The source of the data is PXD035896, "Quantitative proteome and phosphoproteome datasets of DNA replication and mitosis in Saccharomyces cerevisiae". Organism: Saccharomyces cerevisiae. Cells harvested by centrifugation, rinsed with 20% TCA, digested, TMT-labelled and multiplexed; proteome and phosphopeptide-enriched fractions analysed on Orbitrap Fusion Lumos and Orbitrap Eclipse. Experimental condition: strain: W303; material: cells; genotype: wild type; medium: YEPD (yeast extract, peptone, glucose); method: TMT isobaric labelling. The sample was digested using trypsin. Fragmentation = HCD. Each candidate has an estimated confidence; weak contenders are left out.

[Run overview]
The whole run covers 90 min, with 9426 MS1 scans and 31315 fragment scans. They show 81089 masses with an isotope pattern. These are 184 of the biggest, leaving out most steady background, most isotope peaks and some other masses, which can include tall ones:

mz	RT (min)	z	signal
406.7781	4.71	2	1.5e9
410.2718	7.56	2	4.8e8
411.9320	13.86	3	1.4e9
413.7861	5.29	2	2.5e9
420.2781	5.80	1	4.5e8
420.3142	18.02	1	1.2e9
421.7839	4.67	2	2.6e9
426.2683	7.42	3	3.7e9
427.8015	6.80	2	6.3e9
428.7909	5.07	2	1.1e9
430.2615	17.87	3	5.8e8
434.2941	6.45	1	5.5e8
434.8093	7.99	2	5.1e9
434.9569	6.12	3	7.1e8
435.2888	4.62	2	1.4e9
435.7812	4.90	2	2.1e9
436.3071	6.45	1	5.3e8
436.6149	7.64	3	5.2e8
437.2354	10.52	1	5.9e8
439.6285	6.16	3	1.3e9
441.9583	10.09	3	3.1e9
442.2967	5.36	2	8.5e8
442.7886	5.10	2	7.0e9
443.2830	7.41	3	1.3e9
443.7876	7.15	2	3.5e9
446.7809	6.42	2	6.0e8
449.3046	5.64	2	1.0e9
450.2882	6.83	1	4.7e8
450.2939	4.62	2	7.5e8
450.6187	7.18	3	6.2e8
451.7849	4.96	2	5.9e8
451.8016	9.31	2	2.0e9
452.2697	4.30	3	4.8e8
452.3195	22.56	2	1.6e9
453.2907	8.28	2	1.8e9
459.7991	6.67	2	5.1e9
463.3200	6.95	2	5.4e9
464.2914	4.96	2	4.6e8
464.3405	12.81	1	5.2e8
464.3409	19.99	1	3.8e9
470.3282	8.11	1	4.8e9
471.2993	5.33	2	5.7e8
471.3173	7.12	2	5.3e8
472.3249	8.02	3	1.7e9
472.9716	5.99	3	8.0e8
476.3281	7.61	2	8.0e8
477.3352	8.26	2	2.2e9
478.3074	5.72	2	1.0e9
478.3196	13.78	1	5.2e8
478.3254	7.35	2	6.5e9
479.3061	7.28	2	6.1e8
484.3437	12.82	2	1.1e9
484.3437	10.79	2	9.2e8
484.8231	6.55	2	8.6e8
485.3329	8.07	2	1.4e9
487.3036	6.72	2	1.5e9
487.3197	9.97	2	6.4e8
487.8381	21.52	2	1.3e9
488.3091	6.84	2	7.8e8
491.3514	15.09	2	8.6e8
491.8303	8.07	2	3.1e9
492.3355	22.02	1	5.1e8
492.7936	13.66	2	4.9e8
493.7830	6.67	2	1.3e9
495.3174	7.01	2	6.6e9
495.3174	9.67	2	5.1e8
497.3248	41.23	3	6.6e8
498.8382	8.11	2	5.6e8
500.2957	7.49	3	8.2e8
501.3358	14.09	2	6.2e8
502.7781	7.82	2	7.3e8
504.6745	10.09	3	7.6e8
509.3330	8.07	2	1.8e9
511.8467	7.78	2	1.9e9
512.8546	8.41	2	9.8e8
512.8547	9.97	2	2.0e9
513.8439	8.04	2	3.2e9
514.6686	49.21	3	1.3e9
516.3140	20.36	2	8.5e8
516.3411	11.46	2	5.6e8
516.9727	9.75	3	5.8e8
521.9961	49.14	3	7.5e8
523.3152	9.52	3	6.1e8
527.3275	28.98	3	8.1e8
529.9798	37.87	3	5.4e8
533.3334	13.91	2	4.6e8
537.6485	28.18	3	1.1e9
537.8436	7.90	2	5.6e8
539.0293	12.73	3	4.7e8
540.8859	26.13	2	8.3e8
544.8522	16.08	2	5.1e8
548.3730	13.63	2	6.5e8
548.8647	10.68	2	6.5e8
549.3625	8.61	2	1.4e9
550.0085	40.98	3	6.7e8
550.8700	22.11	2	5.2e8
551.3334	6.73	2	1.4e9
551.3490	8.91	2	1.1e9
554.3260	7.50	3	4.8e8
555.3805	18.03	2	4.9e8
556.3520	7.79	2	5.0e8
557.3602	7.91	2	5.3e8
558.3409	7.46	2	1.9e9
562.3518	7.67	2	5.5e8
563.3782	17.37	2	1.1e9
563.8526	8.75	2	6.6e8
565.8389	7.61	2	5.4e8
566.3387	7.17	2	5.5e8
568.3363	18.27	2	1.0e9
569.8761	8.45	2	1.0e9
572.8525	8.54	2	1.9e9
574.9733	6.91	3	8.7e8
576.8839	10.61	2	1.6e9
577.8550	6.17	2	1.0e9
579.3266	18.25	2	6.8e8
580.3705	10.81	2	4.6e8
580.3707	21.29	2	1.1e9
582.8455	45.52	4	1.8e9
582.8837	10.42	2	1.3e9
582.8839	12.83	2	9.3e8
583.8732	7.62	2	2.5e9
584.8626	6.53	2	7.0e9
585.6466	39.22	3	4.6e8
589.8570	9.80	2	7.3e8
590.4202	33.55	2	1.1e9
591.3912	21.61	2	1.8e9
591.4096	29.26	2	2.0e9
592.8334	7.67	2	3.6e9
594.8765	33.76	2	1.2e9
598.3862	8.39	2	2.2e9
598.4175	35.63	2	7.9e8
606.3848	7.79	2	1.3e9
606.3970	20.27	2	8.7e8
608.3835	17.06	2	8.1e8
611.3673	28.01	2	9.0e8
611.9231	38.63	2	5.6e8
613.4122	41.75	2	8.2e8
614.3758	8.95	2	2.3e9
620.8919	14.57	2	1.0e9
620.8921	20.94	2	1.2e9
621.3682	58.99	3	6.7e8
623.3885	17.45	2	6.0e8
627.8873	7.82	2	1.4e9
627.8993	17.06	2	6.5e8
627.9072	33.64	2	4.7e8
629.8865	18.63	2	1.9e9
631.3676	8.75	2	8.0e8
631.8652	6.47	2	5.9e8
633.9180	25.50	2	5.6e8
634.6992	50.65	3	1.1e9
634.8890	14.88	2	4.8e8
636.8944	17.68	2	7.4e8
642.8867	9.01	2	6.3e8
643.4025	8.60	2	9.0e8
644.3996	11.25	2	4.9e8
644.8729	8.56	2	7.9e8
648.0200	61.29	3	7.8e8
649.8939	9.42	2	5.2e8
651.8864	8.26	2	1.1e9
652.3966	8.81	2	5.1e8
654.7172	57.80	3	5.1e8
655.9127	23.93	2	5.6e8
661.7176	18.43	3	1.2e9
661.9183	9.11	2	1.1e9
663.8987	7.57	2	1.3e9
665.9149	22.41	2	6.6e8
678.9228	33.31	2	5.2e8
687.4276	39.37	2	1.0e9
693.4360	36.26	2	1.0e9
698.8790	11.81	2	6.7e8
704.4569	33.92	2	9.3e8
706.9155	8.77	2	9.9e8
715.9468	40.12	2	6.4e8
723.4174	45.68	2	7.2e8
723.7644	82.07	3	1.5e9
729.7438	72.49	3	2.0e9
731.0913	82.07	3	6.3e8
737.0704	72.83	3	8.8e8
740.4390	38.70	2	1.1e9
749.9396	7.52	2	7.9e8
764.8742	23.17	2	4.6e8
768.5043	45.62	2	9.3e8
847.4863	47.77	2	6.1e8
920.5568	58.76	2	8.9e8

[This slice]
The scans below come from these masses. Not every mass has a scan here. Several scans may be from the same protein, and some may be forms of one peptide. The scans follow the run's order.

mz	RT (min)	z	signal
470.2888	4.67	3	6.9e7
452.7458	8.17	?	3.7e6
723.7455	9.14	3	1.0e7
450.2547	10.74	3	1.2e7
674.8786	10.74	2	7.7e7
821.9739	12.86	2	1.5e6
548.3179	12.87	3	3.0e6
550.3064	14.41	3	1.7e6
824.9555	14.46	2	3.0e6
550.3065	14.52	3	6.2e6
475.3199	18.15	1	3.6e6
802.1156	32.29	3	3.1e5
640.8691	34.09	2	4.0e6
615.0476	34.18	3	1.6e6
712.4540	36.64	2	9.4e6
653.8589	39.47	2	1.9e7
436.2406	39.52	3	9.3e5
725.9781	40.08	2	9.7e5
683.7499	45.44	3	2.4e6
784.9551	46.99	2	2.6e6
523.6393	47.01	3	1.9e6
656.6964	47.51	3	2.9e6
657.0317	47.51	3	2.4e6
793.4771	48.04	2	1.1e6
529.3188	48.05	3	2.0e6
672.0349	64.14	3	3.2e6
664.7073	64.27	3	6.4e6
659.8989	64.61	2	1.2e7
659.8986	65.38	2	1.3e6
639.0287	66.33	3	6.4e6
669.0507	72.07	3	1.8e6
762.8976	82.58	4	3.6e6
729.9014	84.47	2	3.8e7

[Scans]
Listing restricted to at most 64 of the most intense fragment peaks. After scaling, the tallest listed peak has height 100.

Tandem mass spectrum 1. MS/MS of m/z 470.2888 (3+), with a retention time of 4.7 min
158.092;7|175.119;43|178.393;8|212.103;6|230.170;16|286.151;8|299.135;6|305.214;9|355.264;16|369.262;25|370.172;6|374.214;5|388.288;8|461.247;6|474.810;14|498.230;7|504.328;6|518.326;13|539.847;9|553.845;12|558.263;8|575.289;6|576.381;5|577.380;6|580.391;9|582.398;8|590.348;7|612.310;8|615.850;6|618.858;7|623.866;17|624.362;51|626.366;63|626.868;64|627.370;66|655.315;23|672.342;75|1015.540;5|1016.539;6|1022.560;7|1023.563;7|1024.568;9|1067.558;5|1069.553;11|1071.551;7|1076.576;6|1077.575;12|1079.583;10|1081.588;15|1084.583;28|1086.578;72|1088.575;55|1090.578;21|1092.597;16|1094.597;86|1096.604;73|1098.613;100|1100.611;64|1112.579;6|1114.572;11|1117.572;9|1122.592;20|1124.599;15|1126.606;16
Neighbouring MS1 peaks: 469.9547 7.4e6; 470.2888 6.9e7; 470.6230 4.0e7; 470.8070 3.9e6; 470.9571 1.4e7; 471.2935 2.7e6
Candidate: (tmtpro)-K(tmtpro)PNSAQR
How sure: 0.98
Competing matches: none in contention
Source protein: Small ribosomal subunit protein uS12m (MRPS12, P53732)
Ion assignments: 672.342 -> y6; 175.119 -> y1; 369.262 -> b1++; 655.315 -> y6-NH3; 474.810 -> b3++; 518.326 -> b4++; 553.845 -> b5++; 305.214 -> tag ion; 286.151 -> y2-NH3; 558.263 -> y5-NH3; 158.092 -> y1-NH3; 461.247 -> y4; 575.289 -> y5; 374.214 -> y3

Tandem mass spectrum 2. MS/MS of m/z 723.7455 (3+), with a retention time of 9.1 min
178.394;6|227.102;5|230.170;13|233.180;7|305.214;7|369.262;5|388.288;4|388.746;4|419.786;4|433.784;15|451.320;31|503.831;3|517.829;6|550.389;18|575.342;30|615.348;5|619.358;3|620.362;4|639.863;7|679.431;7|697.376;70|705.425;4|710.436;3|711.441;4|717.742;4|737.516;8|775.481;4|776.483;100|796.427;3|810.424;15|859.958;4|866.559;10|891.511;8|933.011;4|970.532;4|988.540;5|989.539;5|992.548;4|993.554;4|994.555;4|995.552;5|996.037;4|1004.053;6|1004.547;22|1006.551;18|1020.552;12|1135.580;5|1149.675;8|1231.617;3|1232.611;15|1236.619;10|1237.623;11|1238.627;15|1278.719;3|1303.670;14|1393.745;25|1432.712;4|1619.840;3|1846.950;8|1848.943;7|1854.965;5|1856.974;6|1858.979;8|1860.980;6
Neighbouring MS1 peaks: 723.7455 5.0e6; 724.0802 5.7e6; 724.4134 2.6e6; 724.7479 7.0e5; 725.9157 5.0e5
Candidate: (tmtpro)-K(tmtpro)EPADEDPEVK(tmtpro)
How sure: 0.99
Competing matches: none in contention
Source protein: Ino eighty subunit 4 (IES4, Q08561)
Ion assignments: 776.483 -> y4; 697.376 -> b7++; 451.320 -> y1; 575.342 -> b5++; 1393.745 -> b7; 550.389 -> y2; 810.424 -> b9++; 433.784 -> b2++; 1303.670 -> y9; 1020.552 -> y6; 866.559 -> b2; 1149.675 -> b5; 891.511 -> y5; 737.516 -> b1; 639.863 -> b6++; 305.214 -> tag ion; 679.431 -> y3; 517.829 -> b4++; 227.102 -> internal EP; 1135.580 -> y7; 369.262 -> b1++; 1432.712 -> y10; 859.958 -> b10++; 717.742 -> precursor-H2O+++; 388.746 -> y4++; 1619.840 -> b9; 1278.719 -> b6

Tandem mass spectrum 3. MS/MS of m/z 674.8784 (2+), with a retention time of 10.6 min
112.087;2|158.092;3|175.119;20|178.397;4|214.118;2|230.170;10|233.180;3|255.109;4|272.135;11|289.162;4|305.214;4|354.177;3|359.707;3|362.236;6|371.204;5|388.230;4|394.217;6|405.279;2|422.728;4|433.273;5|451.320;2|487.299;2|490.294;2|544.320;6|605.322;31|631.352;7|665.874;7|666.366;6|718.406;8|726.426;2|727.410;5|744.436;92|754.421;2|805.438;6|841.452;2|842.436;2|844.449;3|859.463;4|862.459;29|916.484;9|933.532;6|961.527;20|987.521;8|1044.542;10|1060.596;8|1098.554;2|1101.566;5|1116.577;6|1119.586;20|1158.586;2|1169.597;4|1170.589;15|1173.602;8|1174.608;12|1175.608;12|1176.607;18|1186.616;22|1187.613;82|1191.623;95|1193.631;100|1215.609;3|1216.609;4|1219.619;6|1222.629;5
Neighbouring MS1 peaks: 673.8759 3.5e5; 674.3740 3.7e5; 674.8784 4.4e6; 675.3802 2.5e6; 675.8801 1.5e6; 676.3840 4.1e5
Candidate: (tmtpro)-GAGDLSGVVNR
How sure: 0.99
Competing matches: none in contention
Source protein: Small ribosomal subunit protein uS12m (MRPS12, P53732)
Ion assignments: 744.436 -> y7; 605.322 -> b4; 862.459 -> b7; 175.119 -> y1; 961.527 -> b8; 272.135 -> y2-NH3; 916.484 -> y9; 718.406 -> b5; 1060.596 -> b9; 987.521 -> y10; 631.352 -> y6; 665.874 -> precursor-H2O++; 933.532 -> a8; 805.438 -> b6; 544.320 -> y5; 362.236 -> b1; 666.366 -> precursor-NH3++; 371.204 -> y3-NH3; 433.273 -> b2; 727.410 -> y7-NH3; 859.463 -> y8; 305.214 -> tag ion; 289.162 -> y2; 388.230 -> y3; 844.449 -> b7-H2O; 158.092 -> y1-NH3; 842.436 -> y8-NH3; 841.452 -> y8-H2O; 405.279 -> a2; 487.299 -> y4; 726.426 -> y7-H2O; 490.294 -> b3; 112.087 -> immonium R-NH3

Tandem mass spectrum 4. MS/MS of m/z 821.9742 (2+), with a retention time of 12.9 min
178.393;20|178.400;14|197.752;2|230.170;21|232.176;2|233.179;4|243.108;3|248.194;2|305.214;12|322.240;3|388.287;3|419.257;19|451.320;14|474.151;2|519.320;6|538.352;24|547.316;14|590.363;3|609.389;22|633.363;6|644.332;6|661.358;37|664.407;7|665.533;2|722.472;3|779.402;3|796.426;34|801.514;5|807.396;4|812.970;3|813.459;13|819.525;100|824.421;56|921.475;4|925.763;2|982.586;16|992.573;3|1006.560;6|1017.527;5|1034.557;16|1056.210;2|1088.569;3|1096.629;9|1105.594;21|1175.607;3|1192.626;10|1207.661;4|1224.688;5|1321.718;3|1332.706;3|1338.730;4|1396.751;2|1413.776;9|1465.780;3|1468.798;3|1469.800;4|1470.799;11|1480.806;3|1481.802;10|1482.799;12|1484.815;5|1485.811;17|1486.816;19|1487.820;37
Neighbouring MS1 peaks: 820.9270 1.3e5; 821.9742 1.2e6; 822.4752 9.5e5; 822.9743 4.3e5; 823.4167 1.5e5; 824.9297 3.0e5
Candidate: (tmtpro)-NQNYPLASK(tmtpro)
How sure: 0.99
Competing matches: none in contention
Source protein: Inosine-5'-monophosphate dehydrogenase 2 (IMD2, P38697) (or a close relative)
Ion assignments: 819.525 -> y5; 824.421 -> b4; 661.358 -> b3; 796.426 -> a4; 538.352 -> y2; 609.389 -> y3; 1105.594 -> b7; 419.257 -> b1; 982.586 -> y6; 1034.557 -> b6; 547.316 -> b2; 451.320 -> y1; 813.459 -> precursor-NH3++; 305.214 -> tag ion; 1192.626 -> b8; 1096.629 -> y7; 633.363 -> a3; 1006.560 -> a6; 644.332 -> b3-NH3; 519.320 -> a2; 1017.527 -> b6-NH3; 1224.688 -> y8; 801.514 -> y5-H2O; 921.475 -> b5; 1207.661 -> y8-NH3; 807.396 -> b4-NH3; 1088.569 -> b7-NH3; 722.472 -> y4; 1175.607 -> b8-NH3; 243.108 -> internal QN; 812.970 -> precursor-H2O++

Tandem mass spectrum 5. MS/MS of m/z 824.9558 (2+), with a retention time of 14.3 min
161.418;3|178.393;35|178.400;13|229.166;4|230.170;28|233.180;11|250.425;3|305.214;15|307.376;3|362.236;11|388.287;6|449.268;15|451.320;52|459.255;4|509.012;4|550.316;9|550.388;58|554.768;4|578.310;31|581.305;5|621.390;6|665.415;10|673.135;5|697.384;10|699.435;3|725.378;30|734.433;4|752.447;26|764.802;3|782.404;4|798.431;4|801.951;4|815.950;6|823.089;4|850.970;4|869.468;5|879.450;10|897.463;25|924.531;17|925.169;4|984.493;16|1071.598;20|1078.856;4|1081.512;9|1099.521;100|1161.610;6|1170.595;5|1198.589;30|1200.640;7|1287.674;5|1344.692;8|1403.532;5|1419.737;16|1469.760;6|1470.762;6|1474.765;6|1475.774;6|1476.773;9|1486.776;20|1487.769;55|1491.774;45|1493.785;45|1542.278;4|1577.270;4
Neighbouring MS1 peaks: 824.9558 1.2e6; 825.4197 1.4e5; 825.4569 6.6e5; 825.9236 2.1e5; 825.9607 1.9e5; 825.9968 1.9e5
Candidate: (tmtpro)-GSEFTASDVK(tmtpro)
How sure: 0.99
Competing matches: none in contention
Source protein: Ino eighty subunit 4 (IES4, Q08561)
Ion assignments: 1099.521 -> b8; 550.388 -> y2; 451.320 -> y1; 578.310 -> b3; 725.378 -> b4; 1198.589 -> b9; 752.447 -> y4; 897.463 -> b6; 1071.598 -> y7; 924.531 -> y6; 984.493 -> b7; 449.268 -> b2; 305.214 -> tag ion; 362.236 -> b1; 665.415 -> y3; 879.450 -> b6-H2O; 697.384 -> a4; 550.316 -> a3; 1081.512 -> b8-H2O; 1200.640 -> y8; 815.950 -> precursor-H2O++; 1170.595 -> a9; 1287.674 -> y9; 869.468 -> a6; 734.433 -> y4-H2O

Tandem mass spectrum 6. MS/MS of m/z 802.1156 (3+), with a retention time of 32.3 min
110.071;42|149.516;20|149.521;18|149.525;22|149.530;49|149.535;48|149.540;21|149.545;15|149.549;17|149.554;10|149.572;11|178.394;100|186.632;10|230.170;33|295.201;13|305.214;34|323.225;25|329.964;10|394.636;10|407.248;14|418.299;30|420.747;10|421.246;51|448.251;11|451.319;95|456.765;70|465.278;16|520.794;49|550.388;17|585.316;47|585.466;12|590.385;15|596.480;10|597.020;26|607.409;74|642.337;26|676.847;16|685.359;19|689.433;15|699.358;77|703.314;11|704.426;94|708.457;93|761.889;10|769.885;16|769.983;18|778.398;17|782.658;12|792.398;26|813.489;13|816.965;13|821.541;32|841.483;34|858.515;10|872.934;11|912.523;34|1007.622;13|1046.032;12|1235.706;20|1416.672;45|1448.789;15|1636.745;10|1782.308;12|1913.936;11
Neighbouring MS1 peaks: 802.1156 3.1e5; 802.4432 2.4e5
Candidate: (tmtpro)-IATNHAQEGGNWLTGVK(tmtpro)
How sure: 0.99
Competing matches: none in contention
Source protein: Protein transport protein SEC31 (SEC31, P38968)
Ion assignments: 451.319 -> y1; 704.426 -> b4; 708.457 -> y4; 699.358 -> b11++; 607.409 -> y3; 456.765 -> b6++; 421.246 -> b5++; 520.794 -> b7++; 585.316 -> b8++; 110.071 -> immonium H; 305.214 -> tag ion; 841.483 -> b5; 912.523 -> b6; 821.541 -> y5; 418.299 -> b1; 792.398 -> b12++; 642.337 -> b10++; 1235.706 -> y9; 550.388 -> y2; 590.385 -> b3; 1007.622 -> y6; 813.489 -> a5; 448.251 -> b6-NH3++

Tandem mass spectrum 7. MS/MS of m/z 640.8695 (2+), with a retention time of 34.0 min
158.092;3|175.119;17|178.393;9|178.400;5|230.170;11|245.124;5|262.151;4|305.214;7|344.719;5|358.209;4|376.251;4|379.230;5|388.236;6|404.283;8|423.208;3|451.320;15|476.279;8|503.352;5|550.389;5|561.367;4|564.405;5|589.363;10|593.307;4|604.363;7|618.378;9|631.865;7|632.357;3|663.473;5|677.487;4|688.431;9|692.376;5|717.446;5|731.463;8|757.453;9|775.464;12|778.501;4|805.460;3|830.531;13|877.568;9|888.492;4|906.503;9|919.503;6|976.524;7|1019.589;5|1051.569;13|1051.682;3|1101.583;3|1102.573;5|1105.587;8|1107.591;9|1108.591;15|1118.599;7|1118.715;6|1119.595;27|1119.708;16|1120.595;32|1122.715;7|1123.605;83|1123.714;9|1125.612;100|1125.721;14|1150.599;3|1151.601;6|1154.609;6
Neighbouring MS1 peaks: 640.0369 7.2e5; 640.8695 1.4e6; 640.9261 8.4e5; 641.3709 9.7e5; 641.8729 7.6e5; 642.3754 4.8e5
Candidate: (tmtpro)-GNLVSMLSR
How sure: 0.99
Competing matches: none in contention
Source protein: Inosine-5'-monophosphate dehydrogenase 2 (IMD2, P38697) (or a close relative)
Ion assignments: 175.119 -> y1; 775.464 -> b5; 589.363 -> b3; 688.431 -> b4; 906.503 -> b6; 757.453 -> b5-H2O; 476.279 -> b2; 305.214 -> tag ion; 631.865 -> precursor-H2O++; 919.503 -> y8; 245.124 -> y2-NH3; 1019.589 -> b7; 692.376 -> y6; 888.492 -> b6-H2O; 561.367 -> a3; 593.307 -> y5; 262.151 -> y2; 358.209 -> y3-NH3; 632.357 -> precursor-NH3++; 805.460 -> y7; 158.092 -> y1-NH3

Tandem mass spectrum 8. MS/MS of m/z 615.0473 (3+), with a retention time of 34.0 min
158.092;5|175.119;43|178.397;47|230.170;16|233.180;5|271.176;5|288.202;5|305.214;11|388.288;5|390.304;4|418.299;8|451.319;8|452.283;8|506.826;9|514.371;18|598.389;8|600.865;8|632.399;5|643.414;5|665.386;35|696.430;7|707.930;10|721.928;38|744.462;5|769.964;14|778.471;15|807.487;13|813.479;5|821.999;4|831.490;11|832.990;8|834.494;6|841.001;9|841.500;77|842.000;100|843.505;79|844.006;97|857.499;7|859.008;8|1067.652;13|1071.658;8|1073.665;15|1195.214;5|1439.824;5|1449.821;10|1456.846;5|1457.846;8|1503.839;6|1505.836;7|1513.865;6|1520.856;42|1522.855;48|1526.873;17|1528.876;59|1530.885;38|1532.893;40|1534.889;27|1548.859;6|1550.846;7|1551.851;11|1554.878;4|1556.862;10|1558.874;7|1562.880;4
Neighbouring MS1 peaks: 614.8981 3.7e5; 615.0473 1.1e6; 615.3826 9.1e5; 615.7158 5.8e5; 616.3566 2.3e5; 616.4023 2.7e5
Candidate: (tmtpro)-FQK(tmtpro)STELLIR
How sure: 0.99
Competing matches: none in contention
Source protein: Histone H3 (HHT1, P61830)
Ion assignments: 175.119 -> y1; 721.928 -> b7++; 665.386 -> b6++; 514.371 -> y4; 778.471 -> b8++; 769.964 -> b8-NH3++; 305.214 -> tag ion; 831.490 -> y7; 506.826 -> b3++; 452.283 -> b1; 600.865 -> b5++; 696.430 -> y9++; 744.462 -> y6; 271.176 -> y2-NH3; 632.399 -> y8++; 643.414 -> y5; 288.202 -> y2; 158.092 -> y1-NH3; 813.479 -> y7-H2O

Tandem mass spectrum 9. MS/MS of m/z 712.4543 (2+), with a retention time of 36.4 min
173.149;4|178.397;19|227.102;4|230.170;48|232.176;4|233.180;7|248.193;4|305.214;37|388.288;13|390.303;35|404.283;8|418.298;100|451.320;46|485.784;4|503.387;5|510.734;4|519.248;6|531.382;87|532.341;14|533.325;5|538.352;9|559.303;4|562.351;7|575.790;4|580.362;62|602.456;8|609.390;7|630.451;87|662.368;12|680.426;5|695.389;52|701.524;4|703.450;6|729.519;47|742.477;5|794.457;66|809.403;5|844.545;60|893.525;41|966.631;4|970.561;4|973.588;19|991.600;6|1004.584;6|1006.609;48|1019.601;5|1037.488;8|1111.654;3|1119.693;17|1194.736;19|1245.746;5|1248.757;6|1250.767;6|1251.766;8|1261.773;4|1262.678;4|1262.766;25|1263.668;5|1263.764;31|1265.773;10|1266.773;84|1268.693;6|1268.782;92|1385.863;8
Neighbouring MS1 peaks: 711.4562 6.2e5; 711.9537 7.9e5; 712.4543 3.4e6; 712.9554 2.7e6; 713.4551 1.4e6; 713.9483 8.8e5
Candidate: (tmtpro)-LLVVDEK(tmtpro)
How sure: 0.70
Competing matches: (tmtpro)-LIVVDEK(tmtpro) (confidence 0.25)
The sequence fits with Ile and with Leu.
Source protein: Inosine-5'-monophosphate dehydrogenase 2 (IMD2, P38697) (or a close relative)
Ion assignments for the first candidate: 418.298 -> b1; 630.451 -> b3; 531.382 -> b2; 794.457 -> y4; 580.362 -> y2; 844.545 -> b5; 695.389 -> y3; 1006.609 -> y6; 729.519 -> b4; 451.320 -> y1; 893.525 -> y5; 305.214 -> tag ion; 390.303 -> a1; 973.588 -> b6; 602.456 -> a3; 562.351 -> y2-H2O; 703.450 -> precursor-H2O++; 503.387 -> a2; 701.524 -> a4

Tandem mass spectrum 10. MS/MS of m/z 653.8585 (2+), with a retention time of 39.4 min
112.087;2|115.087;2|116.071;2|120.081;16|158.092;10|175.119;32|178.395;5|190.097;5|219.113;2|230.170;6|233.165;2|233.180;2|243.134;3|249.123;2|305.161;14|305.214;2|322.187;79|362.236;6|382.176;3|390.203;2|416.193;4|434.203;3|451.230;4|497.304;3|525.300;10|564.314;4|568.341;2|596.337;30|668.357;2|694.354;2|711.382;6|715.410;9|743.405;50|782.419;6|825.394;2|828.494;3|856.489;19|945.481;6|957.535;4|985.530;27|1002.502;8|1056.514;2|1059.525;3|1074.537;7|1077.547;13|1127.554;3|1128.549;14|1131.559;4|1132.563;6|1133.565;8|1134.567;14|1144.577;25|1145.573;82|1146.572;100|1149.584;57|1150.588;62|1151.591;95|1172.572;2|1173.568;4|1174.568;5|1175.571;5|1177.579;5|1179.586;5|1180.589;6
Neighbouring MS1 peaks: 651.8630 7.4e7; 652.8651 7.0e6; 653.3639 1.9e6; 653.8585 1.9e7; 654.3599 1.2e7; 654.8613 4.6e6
Candidate: (tmtpro)-GYAFIEFR
How sure: 0.99
Competing matches: none in contention
Source protein: mRNA 3'-end-processing protein RNA15 (RNA15, P25299)
Ion assignments: 322.187 -> y2; 743.405 -> b4; 175.119 -> y1; 596.337 -> b3; 985.530 -> b6; 856.489 -> b5; 120.081 -> immonium F; 305.161 -> y2-NH3; 525.300 -> b2; 158.092 -> y1-NH3; 715.410 -> a4; 782.419 -> y6; 945.481 -> y7; 711.382 -> y5; 362.236 -> b1; 451.230 -> y3; 957.535 -> a6; 564.314 -> y4; 828.494 -> a5; 434.203 -> y3-NH3; 497.304 -> a2; 382.176 -> internal YAF; 568.341 -> a3; 305.214 -> tag ion; 390.203 -> internal FIE; 694.354 -> y5-NH3; 112.087 -> immonium R-NH3

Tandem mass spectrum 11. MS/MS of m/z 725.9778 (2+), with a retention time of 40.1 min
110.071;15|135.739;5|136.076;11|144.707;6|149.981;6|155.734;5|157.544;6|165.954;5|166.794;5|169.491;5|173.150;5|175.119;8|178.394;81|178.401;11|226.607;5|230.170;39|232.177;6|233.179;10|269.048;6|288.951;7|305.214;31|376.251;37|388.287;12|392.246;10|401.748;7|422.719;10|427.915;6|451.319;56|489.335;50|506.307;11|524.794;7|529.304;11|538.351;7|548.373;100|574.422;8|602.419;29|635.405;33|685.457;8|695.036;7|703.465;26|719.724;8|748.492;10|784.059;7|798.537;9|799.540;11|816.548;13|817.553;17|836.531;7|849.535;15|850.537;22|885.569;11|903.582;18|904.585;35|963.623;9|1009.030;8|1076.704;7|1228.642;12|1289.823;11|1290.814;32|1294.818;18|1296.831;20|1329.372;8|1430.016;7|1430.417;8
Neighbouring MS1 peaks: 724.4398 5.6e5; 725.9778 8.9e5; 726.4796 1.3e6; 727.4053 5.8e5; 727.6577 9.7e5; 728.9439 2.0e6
Candidate: (tmtpro)-ALITLSPK(tmtpro)
How sure: 0.99
Competing matches: none in contention
Source protein: Iron-sulfur assembly protein 1 (ISA1, Q07821)
Ion assignments: 548.373 -> y2; 451.319 -> y1; 489.335 -> b2; 376.251 -> b1; 635.405 -> y3; 305.214 -> tag ion; 602.419 -> b3; 703.465 -> b4; 903.582 -> b6; 849.535 -> y5; 816.548 -> b5; 885.569 -> b6-H2O; 748.492 -> y4; 798.537 -> b5-H2O; 574.422 -> a3; 685.457 -> b4-H2O; 538.351 -> y7++

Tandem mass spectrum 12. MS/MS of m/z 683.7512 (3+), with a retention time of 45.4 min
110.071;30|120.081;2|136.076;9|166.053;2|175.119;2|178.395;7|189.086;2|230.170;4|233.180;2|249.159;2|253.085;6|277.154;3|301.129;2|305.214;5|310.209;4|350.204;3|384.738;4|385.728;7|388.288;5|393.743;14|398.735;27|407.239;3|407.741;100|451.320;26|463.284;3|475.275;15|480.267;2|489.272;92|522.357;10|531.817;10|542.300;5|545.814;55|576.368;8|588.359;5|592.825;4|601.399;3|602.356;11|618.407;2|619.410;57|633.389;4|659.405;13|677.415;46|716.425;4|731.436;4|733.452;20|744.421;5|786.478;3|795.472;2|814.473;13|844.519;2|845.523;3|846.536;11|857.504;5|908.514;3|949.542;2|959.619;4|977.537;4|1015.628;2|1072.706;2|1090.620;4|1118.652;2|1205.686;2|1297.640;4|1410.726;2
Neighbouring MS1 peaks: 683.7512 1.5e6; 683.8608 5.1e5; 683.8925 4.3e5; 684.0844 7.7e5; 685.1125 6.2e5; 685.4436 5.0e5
Candidate: (tmtpro)-GTLTHYLILNPAK(tmtpro)
How sure: 0.99
Competing matches: none in contention
Source protein: Protein YIM1 (YIM1, P28625)
Ion assignments: 407.741 -> b5++; 489.272 -> b6++; 619.410 -> y3; 545.814 -> b7++; 677.415 -> b4; 110.071 -> immonium H; 398.735 -> b5-H2O++; 451.320 -> y1; 733.452 -> y4; 659.405 -> b4-H2O; 814.473 -> b5; 602.356 -> b8++; 846.536 -> y5; 522.357 -> y2; 136.076 -> immonium Y; 576.368 -> b3; 305.214 -> tag ion; 959.619 -> y6; 977.537 -> b6; 310.209 -> y3++; 1090.620 -> b7; 716.425 -> y4-NH3; 463.284 -> b2; 601.399 -> y3-H2O; 277.154 -> internal YL; 786.478 -> a5; 480.267 -> b6-H2O++; 301.129 -> internal HY; 249.159 -> internal YL-CO; 1072.706 -> y7; 949.542 -> a6

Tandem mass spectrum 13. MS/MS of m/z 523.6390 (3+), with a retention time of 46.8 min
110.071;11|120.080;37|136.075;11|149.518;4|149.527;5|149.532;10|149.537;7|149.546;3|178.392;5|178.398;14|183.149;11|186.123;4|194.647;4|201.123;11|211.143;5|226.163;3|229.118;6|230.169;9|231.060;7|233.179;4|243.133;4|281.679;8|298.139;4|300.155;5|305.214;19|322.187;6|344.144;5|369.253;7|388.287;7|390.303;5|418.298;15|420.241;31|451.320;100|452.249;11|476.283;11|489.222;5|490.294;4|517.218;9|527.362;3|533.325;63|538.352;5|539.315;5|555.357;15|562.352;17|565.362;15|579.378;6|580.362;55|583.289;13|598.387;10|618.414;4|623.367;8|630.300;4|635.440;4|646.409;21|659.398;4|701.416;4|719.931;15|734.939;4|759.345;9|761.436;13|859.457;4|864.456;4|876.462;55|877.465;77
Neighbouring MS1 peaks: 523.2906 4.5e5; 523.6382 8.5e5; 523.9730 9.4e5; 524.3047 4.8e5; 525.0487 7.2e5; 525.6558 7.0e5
Candidate: (tmtpro)-DLLDDLEK(tmtpro)
How sure: 0.99
Competing matches: none in contention
Source protein: 26S proteasome regulatory subunit RPN9 (RPN9, Q04062)
Ion assignments: 451.320 -> y1; 533.325 -> b2; 876.462 -> b5; 580.362 -> y2; 420.241 -> b1; 646.409 -> b3; 305.214 -> tag ion; 562.352 -> y2-H2O; 761.436 -> b4; 201.123 -> internal LD-CO; 281.679 -> y2-H2O++; 231.060 -> internal DD; 229.118 -> internal LD; 344.144 -> internal LDD; 243.133 -> internal LE; 618.414 -> a3; 226.163 -> y1++

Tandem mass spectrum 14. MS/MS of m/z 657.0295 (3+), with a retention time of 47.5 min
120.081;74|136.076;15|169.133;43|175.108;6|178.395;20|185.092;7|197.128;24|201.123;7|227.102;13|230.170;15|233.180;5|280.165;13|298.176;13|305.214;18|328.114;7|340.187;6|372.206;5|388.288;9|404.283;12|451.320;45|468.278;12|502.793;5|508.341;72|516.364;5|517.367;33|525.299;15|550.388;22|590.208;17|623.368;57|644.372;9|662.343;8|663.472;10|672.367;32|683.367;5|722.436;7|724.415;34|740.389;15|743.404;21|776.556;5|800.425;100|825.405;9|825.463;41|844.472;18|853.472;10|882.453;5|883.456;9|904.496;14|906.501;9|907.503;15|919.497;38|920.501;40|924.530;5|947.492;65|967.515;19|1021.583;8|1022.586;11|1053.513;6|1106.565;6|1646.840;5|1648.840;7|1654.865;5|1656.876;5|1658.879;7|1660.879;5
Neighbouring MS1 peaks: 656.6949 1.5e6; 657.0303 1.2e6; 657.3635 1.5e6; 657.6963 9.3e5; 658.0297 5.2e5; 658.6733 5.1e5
Candidate: (tmtpro)-YGFAGFPVTTDGK(tmtpro) with an M+1 precursor
How sure: 0.99
Competing matches: none in contention
Source protein: Inosine-5'-monophosphate dehydrogenase 2 (IMD2, P38697)
Ion assignments: 800.425 -> b5; 120.081 -> immonium F; 508.341 -> y2; 947.492 -> b6; 623.368 -> y3; 451.320 -> y1; 169.133 -> internal PV-CO; 825.463 -> y5; 920.501 -> a6 M+1; 919.497 -> a6; 724.415 -> y4; 672.367 -> b3; 197.128 -> internal PV; 743.404 -> b4; 305.214 -> tag ion; 525.299 -> b2; 136.076 -> immonium Y; 907.503 -> y6-NH3; 280.165 -> internal PVT-H2O; 298.176 -> internal PVT; 468.278 -> b1; 1022.586 -> y7 M+1; 644.372 -> a3; 1021.583 -> y7; 201.123 -> internal VT; 924.530 -> y6

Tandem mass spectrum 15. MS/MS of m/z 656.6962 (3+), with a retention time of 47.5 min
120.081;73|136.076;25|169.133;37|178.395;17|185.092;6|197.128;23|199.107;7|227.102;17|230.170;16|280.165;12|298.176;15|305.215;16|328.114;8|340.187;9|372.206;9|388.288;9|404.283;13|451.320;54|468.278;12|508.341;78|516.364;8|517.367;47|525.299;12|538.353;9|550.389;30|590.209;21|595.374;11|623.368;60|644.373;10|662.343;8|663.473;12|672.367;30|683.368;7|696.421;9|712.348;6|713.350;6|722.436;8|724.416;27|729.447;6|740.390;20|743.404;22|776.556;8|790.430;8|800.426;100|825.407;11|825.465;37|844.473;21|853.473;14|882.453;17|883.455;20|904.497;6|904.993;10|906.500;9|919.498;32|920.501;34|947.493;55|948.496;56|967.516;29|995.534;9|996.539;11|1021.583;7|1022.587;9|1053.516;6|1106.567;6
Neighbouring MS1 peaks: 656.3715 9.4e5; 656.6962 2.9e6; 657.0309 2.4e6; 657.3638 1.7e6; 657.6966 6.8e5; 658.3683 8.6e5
Candidate: (tmtpro)-YGFAGFPVTTDGK(tmtpro)
How sure: 0.99
Competing matches: none in contention
Source protein: Inosine-5'-monophosphate dehydrogenase 2 (IMD2, P38697)
Ion assignments: 800.426 -> b5; 508.341 -> y2; 120.081 -> immonium F; 623.368 -> y3; 948.496 -> b6 M+1; 947.493 -> b6; 451.320 -> y1; 169.133 -> internal PV-CO; 825.465 -> y5; 920.501 -> a6 M+1; 919.498 -> a6; 672.367 -> b3; 724.416 -> y4; 136.076 -> immonium Y; 197.128 -> internal PV; 743.404 -> b4; 305.215 -> tag ion; 298.176 -> internal PVT; 525.299 -> b2; 468.278 -> b1; 280.165 -> internal PVT-H2O; 644.373 -> a3; 1021.583 -> y7

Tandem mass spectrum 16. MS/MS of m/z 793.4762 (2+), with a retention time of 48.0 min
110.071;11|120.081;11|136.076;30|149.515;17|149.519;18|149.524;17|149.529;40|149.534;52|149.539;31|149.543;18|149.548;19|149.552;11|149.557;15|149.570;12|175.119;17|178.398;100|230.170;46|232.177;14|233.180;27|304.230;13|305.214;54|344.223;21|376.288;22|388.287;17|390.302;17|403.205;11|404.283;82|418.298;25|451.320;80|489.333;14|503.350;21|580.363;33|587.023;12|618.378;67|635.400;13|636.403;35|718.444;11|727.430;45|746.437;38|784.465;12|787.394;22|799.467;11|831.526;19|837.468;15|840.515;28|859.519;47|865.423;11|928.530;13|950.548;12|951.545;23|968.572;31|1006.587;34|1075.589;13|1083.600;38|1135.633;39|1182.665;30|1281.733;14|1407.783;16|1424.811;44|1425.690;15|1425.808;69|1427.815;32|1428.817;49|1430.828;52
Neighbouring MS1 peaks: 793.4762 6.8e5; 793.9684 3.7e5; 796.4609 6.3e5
Candidate: (tmtpro)-VVDQLFEK(tmtpro)
How sure: 0.99
Competing matches: none in contention
Source protein: 26S proteasome regulatory subunit RPN6 (RPN6, Q12377)
Ion assignments: 404.283 -> b1; 451.320 -> y1; 618.378 -> b3; 305.214 -> tag ion; 859.519 -> b5; 727.430 -> y3; 1135.633 -> b7; 1083.600 -> y6; 746.437 -> b4; 1006.587 -> b6; 580.363 -> y2; 968.572 -> y5; 1182.665 -> y7; 840.515 -> y4; 951.545 -> y5-NH3; 376.288 -> a1; 503.350 -> b2; 831.526 -> a5; 784.465 -> precursor-H2O++; 120.081 -> immonium F; 718.444 -> a4

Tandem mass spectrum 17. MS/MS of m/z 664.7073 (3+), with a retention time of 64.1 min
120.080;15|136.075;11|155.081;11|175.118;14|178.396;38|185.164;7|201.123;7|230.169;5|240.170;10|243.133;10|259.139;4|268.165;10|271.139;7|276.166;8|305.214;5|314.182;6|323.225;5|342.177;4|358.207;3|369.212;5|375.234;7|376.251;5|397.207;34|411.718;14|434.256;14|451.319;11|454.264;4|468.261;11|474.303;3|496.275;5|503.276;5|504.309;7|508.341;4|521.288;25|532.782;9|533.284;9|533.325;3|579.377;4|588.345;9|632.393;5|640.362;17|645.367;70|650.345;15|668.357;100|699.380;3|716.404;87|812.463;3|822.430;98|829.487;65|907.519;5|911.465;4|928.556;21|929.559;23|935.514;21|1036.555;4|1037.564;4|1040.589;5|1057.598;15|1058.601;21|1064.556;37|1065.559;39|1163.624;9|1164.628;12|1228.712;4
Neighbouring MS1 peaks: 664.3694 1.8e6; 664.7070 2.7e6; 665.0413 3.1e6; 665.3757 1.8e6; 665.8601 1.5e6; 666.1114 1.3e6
Candidate: (tmtpro)-ESFPGLEVIAGNVVTR
How sure: 0.99
Competing matches: none in contention
Source protein: Inosine-5'-monophosphate dehydrogenase 2 (IMD2, P38697)
Ion assignments: 668.357 -> b3; 822.430 -> b5; 716.404 -> y7; 645.367 -> y6; 829.487 -> y8; 1065.559 -> b7 M+1; 1064.556 -> b7; 397.207 -> internal PGLE; 521.288 -> b2; 929.559 -> y9 M+1; 928.556 -> y9; 935.514 -> b6; 640.362 -> a3; 650.345 -> b3-H2O; 1057.598 -> y10; 120.080 -> immonium F; 434.256 -> b1; 175.118 -> y1; 1164.628 -> b8 M+1; 155.081 -> internal PG; 268.165 -> internal PGL; 243.133 -> internal LE; 1163.624 -> b8; 588.345 -> y5; 276.166 -> y2; 375.234 -> y3; 271.139 -> internal GNV; 201.123 -> internal VT; 314.182 -> y6-H2O++; 503.276 -> b2-H2O; 305.214 -> tag ion; 907.519 -> a6; 496.275 -> internal PGLEV; 342.177 -> internal AGNV; 1037.564 -> a7 M+1; 1036.555 -> a7; 259.139 -> y2-NH3; 358.207 -> y3-NH3; 699.380 -> y7-NH3; 812.463 -> y8-NH3; 474.303 -> y4

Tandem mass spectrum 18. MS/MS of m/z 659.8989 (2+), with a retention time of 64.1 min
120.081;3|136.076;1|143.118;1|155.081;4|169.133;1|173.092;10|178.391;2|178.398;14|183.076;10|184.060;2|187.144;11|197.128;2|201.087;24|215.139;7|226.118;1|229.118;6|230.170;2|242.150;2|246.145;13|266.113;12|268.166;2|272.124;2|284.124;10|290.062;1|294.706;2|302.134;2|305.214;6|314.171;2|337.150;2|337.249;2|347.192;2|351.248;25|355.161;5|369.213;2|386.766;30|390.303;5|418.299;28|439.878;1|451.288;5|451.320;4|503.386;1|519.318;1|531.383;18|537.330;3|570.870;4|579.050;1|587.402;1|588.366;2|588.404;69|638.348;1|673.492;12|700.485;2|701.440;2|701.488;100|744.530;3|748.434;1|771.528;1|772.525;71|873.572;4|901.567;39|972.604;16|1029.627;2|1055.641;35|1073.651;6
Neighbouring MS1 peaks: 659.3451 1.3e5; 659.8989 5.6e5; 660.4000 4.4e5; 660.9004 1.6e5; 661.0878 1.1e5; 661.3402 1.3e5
Candidate: (tmtpro)-LIGIAEATLN
How sure: 0.99
Competing matches: none in contention
Source protein: Protein transport protein SEC31 (SEC31, P38968)
Ion assignments: 701.488 -> b4; 772.525 -> b5; 588.404 -> b3; 901.567 -> b6; 1055.641 -> b8-H2O; 418.299 -> b1; 201.087 -> internal AE; 531.383 -> b2; 972.604 -> b7; 246.145 -> y2; 673.492 -> a4; 187.144 -> internal TL-CO; 284.124 -> internal EAT-H2O; 183.076 -> internal AE-H2O; 173.092 -> internal AT; 215.139 -> internal TL; 1073.651 -> b8; 229.118 -> y2-NH3; 305.214 -> tag ion; 390.303 -> a1; 873.572 -> a6; 155.081 -> internal AT-H2O; 744.530 -> a5; 302.134 -> internal EAT; 272.124 -> internal AEA; 347.192 -> y3; 197.128 -> internal TL-H2O; 242.150 -> internal GIA; 314.171 -> internal IAE; 503.386 -> a2

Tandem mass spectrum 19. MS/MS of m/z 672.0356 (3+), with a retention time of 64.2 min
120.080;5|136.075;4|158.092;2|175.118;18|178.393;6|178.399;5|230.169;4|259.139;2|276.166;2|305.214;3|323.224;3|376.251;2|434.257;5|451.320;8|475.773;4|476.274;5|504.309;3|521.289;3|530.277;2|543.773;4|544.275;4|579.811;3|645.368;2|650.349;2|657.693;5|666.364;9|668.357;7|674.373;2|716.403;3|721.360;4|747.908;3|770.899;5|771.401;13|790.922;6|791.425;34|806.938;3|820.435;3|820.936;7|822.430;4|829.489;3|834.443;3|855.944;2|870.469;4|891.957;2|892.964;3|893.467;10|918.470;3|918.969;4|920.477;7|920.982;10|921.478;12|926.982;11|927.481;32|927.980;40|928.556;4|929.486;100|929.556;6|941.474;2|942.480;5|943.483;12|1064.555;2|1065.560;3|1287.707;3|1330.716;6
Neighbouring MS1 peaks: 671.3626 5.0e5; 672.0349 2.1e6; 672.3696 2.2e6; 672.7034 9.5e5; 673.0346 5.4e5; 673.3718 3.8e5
Compared with scan 17, this peptide measures about 21.98 Da heavier. Shared peaks include that scan's b3, b5, y1, y2, y6, y7, y8 and y9.
Candidate: (tmtpro)-ESFPGLEVIAGNVVTR with a sodium ion in place of a proton (+21.982 Da); the site is not settled
How sure: 0.90
Competing matches: none in contention
Source protein: Inosine-5'-monophosphate dehydrogenase 2 (IMD2, P38697)
Ion assignments: 175.118 -> y1; 666.364 -> precursor-NH3+++; 668.357 -> b3; 790.922 -> y15++; 120.080 -> immonium F; 434.257 -> b1; 822.430 -> b5; 928.556 -> y9; 521.289 -> b2; 829.489 -> y8; 305.214 -> tag ion; 716.403 -> y7; 650.349 -> b3-H2O; 259.139 -> y2-NH3; 158.092 -> y1-NH3; 645.368 -> y6; 276.166 -> y2

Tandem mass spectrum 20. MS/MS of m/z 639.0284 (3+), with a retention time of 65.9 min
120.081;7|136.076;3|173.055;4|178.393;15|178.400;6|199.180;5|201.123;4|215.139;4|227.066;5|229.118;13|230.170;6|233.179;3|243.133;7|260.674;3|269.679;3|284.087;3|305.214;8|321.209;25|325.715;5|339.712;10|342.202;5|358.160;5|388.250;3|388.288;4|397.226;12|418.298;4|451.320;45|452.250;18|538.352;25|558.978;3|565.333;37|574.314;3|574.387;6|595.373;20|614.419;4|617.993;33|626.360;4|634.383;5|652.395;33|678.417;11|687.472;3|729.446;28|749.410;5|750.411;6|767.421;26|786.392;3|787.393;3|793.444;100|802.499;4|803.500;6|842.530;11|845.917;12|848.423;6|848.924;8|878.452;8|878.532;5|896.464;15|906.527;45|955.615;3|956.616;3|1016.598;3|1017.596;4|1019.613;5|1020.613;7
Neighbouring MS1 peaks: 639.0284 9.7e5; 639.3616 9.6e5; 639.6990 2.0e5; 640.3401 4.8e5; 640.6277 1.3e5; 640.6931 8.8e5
Candidate: (tmtpro)-M(ox)LLDLLEDGGSK(tmtpro)
How sure: 0.99
Competing matches: none in contention
Source protein: Ino eighty subunit 2 (IES2, P40154)
Ion assignments: 793.444 -> b4; 451.320 -> y1; 906.527 -> b5; 565.333 -> b2; 652.395 -> y4; 729.446 -> b4-CH4SO; 767.421 -> y5; 538.352 -> y2; 595.373 -> y3; 452.250 -> b1; 896.464 -> y6; 229.118 -> internal LD; 842.530 -> b5-CH4SO; 678.417 -> b3; 305.214 -> tag ion; 878.452 -> y6-H2O; 243.133 -> internal LE; 634.383 -> y4-H2O; 878.532 -> a5; 1019.613 -> b6; 749.410 -> y5-H2O; 342.202 -> internal LLD; 358.160 -> internal LED; 201.123 -> internal LD-CO; 614.419 -> b3-CH4SO; 173.055 -> internal DG; 215.139 -> internal LE-CO; 956.616 -> b6-CH4SO M+1; 955.615 -> b6-CH4SO; 260.674 -> y2-H2O++; 269.679 -> y2++

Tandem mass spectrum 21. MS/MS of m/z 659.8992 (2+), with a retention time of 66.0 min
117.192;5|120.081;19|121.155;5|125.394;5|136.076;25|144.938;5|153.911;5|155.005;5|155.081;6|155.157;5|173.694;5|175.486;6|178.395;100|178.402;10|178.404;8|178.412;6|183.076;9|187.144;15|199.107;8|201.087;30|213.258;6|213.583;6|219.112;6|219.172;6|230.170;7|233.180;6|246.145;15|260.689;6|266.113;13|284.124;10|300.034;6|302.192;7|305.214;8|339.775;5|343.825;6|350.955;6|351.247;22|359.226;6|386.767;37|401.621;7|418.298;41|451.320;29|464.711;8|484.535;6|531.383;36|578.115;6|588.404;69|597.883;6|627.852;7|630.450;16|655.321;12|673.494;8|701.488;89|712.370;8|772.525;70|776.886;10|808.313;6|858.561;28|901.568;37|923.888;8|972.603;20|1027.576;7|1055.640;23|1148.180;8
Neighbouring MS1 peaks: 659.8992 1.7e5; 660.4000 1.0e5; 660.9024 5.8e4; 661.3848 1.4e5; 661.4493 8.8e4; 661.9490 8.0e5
The same precursor as scan 18, but 2 min later. The peaks in common include that scan's b1, b2, b3, b4, b5, b6, b7 and y2.
Candidate: (tmtpro)-LIGIAEATLN
How sure: 0.99
Competing matches: none in contention
Source protein: Protein transport protein SEC31 (SEC31, P38968)
Ion assignments: 701.488 -> b4; 772.525 -> b5; 588.404 -> b3; 418.298 -> b1; 901.568 -> b6; 531.383 -> b2; 1055.640 -> b8-H2O; 972.603 -> b7; 246.145 -> y2; 305.214 -> tag ion; 673.494 -> a4

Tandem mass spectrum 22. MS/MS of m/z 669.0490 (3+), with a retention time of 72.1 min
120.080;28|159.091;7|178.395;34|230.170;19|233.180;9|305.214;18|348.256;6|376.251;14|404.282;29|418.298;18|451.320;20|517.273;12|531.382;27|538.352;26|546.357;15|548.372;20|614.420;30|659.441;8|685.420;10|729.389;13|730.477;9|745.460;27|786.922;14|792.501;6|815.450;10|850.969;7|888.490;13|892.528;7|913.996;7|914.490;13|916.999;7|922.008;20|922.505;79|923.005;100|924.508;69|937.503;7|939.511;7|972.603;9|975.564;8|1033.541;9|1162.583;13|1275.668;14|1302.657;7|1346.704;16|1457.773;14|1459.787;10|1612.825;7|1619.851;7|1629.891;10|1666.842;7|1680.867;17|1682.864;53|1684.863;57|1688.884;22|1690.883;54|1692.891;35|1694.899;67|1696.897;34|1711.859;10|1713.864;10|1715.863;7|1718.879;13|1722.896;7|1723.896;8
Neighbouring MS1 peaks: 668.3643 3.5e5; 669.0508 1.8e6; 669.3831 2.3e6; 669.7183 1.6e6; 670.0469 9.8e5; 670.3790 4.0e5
Candidate: unknown

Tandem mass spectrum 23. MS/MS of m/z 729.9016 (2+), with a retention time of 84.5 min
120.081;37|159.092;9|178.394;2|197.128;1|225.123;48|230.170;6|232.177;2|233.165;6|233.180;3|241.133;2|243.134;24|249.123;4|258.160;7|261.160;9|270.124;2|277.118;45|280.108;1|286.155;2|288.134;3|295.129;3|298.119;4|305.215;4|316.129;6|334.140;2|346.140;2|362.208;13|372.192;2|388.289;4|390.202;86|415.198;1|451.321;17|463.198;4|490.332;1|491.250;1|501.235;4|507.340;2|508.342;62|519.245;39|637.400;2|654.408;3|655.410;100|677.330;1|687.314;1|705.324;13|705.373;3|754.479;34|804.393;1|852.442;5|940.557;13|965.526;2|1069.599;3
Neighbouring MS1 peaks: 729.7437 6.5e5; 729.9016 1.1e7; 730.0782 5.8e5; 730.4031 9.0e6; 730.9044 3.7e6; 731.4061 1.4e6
Candidate: (ac)-SLFEWVFGK(tmtpro)
How sure: 0.99
Competing matches: none in contention
Source protein: DOA4-independent degradation protein 4 (DID4, P36108)
Ion assignments: 655.410 -> y3; 390.202 -> b3; 508.342 -> y2; 225.123 -> b2-H2O; 277.118 -> internal FE; 519.245 -> b4; 120.081 -> immonium F; 754.479 -> y4; 243.134 -> b2; 451.321 -> y1; 362.208 -> a3; 705.324 -> b5; 940.557 -> y5; 159.092 -> immonium W; 261.160 -> internal LF; 258.160 -> internal WV-CO; 316.129 -> internal EW; 233.165 -> internal LF-CO; 501.235 -> b4-H2O; 463.198 -> internal FEW; 305.215 -> tag ion; 298.119 -> internal EW-H2O; 249.123 -> internal FE-CO; 1069.599 -> y6; 288.134 -> internal EW-CO; 286.155 -> internal WV; 372.192 -> b3-H2O; 637.400 -> y3-H2O; 804.393 -> b6; 491.250 -> a4; 490.332 -> y2-H2O; 415.198 -> internal EWV; 677.330 -> a5; 687.314 -> b5-H2O

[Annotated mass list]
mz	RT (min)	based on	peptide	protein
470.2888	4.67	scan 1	(tmtpro)-K(tmtpro)PNSAQR	MRPS12
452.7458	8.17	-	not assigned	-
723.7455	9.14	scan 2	(tmtpro)-K(tmtpro)EPADEDPEVK(tmtpro)	IES4
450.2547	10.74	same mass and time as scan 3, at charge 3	(tmtpro)-GAGDLSGVVNR	MRPS12
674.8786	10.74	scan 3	(tmtpro)-GAGDLSGVVNR	MRPS12
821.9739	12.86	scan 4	(tmtpro)-NQNYPLASK(tmtpro)	IMD2 (or a close relative)
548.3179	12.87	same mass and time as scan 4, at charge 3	(tmtpro)-NQNYPLASK(tmtpro)	IMD2 (or a close relative)
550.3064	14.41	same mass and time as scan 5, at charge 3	(tmtpro)-GSEFTASDVK(tmtpro)	IES4
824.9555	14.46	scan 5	(tmtpro)-GSEFTASDVK(tmtpro)	IES4
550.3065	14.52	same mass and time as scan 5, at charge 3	(tmtpro)-GSEFTASDVK(tmtpro)	IES4
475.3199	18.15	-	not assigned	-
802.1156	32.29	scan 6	(tmtpro)-IATNHAQEGGNWLTGVK(tmtpro)	SEC31
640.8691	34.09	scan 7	(tmtpro)-GNLVSMLSR	IMD2 (or a close relative)
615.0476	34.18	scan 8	(tmtpro)-FQK(tmtpro)STELLIR	HHT1
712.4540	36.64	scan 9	(tmtpro)-LLVVDEK(tmtpro) (I or L uncertain)	IMD2 (or a close relative)
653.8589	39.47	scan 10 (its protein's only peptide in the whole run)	(tmtpro)-GYAFIEFR	RNA15 (rests on one peptide)
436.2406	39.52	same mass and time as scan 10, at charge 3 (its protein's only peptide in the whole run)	(tmtpro)-GYAFIEFR	RNA15 (rests on one peptide)
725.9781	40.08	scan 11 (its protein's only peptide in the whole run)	(tmtpro)-ALITLSPK(tmtpro)	ISA1 (rests on one peptide)
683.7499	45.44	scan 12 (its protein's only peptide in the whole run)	(tmtpro)-GTLTHYLILNPAK(tmtpro)	YIM1 (rests on one peptide)
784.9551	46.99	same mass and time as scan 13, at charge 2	(tmtpro)-DLLDDLEK(tmtpro)	RPN9
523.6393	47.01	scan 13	(tmtpro)-DLLDDLEK(tmtpro)	RPN9
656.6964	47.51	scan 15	(tmtpro)-YGFAGFPVTTDGK(tmtpro)	IMD2
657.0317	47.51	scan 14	(tmtpro)-YGFAGFPVTTDGK(tmtpro) with an M+1 precursor	IMD2
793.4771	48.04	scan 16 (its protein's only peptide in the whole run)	(tmtpro)-VVDQLFEK(tmtpro)	RPN6 (rests on one peptide)
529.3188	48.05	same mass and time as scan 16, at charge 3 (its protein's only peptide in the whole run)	(tmtpro)-VVDQLFEK(tmtpro)	RPN6 (rests on one peptide)
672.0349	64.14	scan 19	(tmtpro)-ESFPGLEVIAGNVVTR and a sodium ion in place of a proton (+21.982 Da), position not fixed by the fragments	IMD2
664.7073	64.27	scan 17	(tmtpro)-ESFPGLEVIAGNVVTR	IMD2
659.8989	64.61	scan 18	(tmtpro)-LIGIAEATLN	SEC31
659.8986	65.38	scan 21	(tmtpro)-LIGIAEATLN	SEC31
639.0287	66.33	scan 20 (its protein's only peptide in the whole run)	(tmtpro)-M(ox)LLDLLEDGGSK(tmtpro)	IES2 (rests on one peptide)
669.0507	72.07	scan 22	not assigned	-
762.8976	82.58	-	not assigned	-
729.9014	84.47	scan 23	(ac)-SLFEWVFGK(tmtpro)	DID4

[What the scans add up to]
- Scans 1 and 3: 2 peptides of Small ribosomal subunit protein uS12m (MRPS12, P53732). These scans cover residues 72-78 and 128-138 of its 153 residues.
- Scans 2 and 5: 2 peptides of Ino eighty subunit 4 (IES4, Q08561). These scans cover residues 75-84 and 94-104 of its 116 residues.
- Scans 4, 7, 9, 14, 15, 17 and 19: 5 peptides of Inosine-5'-monophosphate dehydrogenase 2 (IMD2, P38697). These scans cover residues 144-156, 212-227, 233-241 and 296-311 of its 523 residues. 3 of the peptides could also come from a close relative.
- Scans 6, 18 and 21: 2 peptides of Protein transport protein SEC31 (SEC31, P38968). These scans cover residues 1246-1262 and 1264-1273 of its 1273 residues.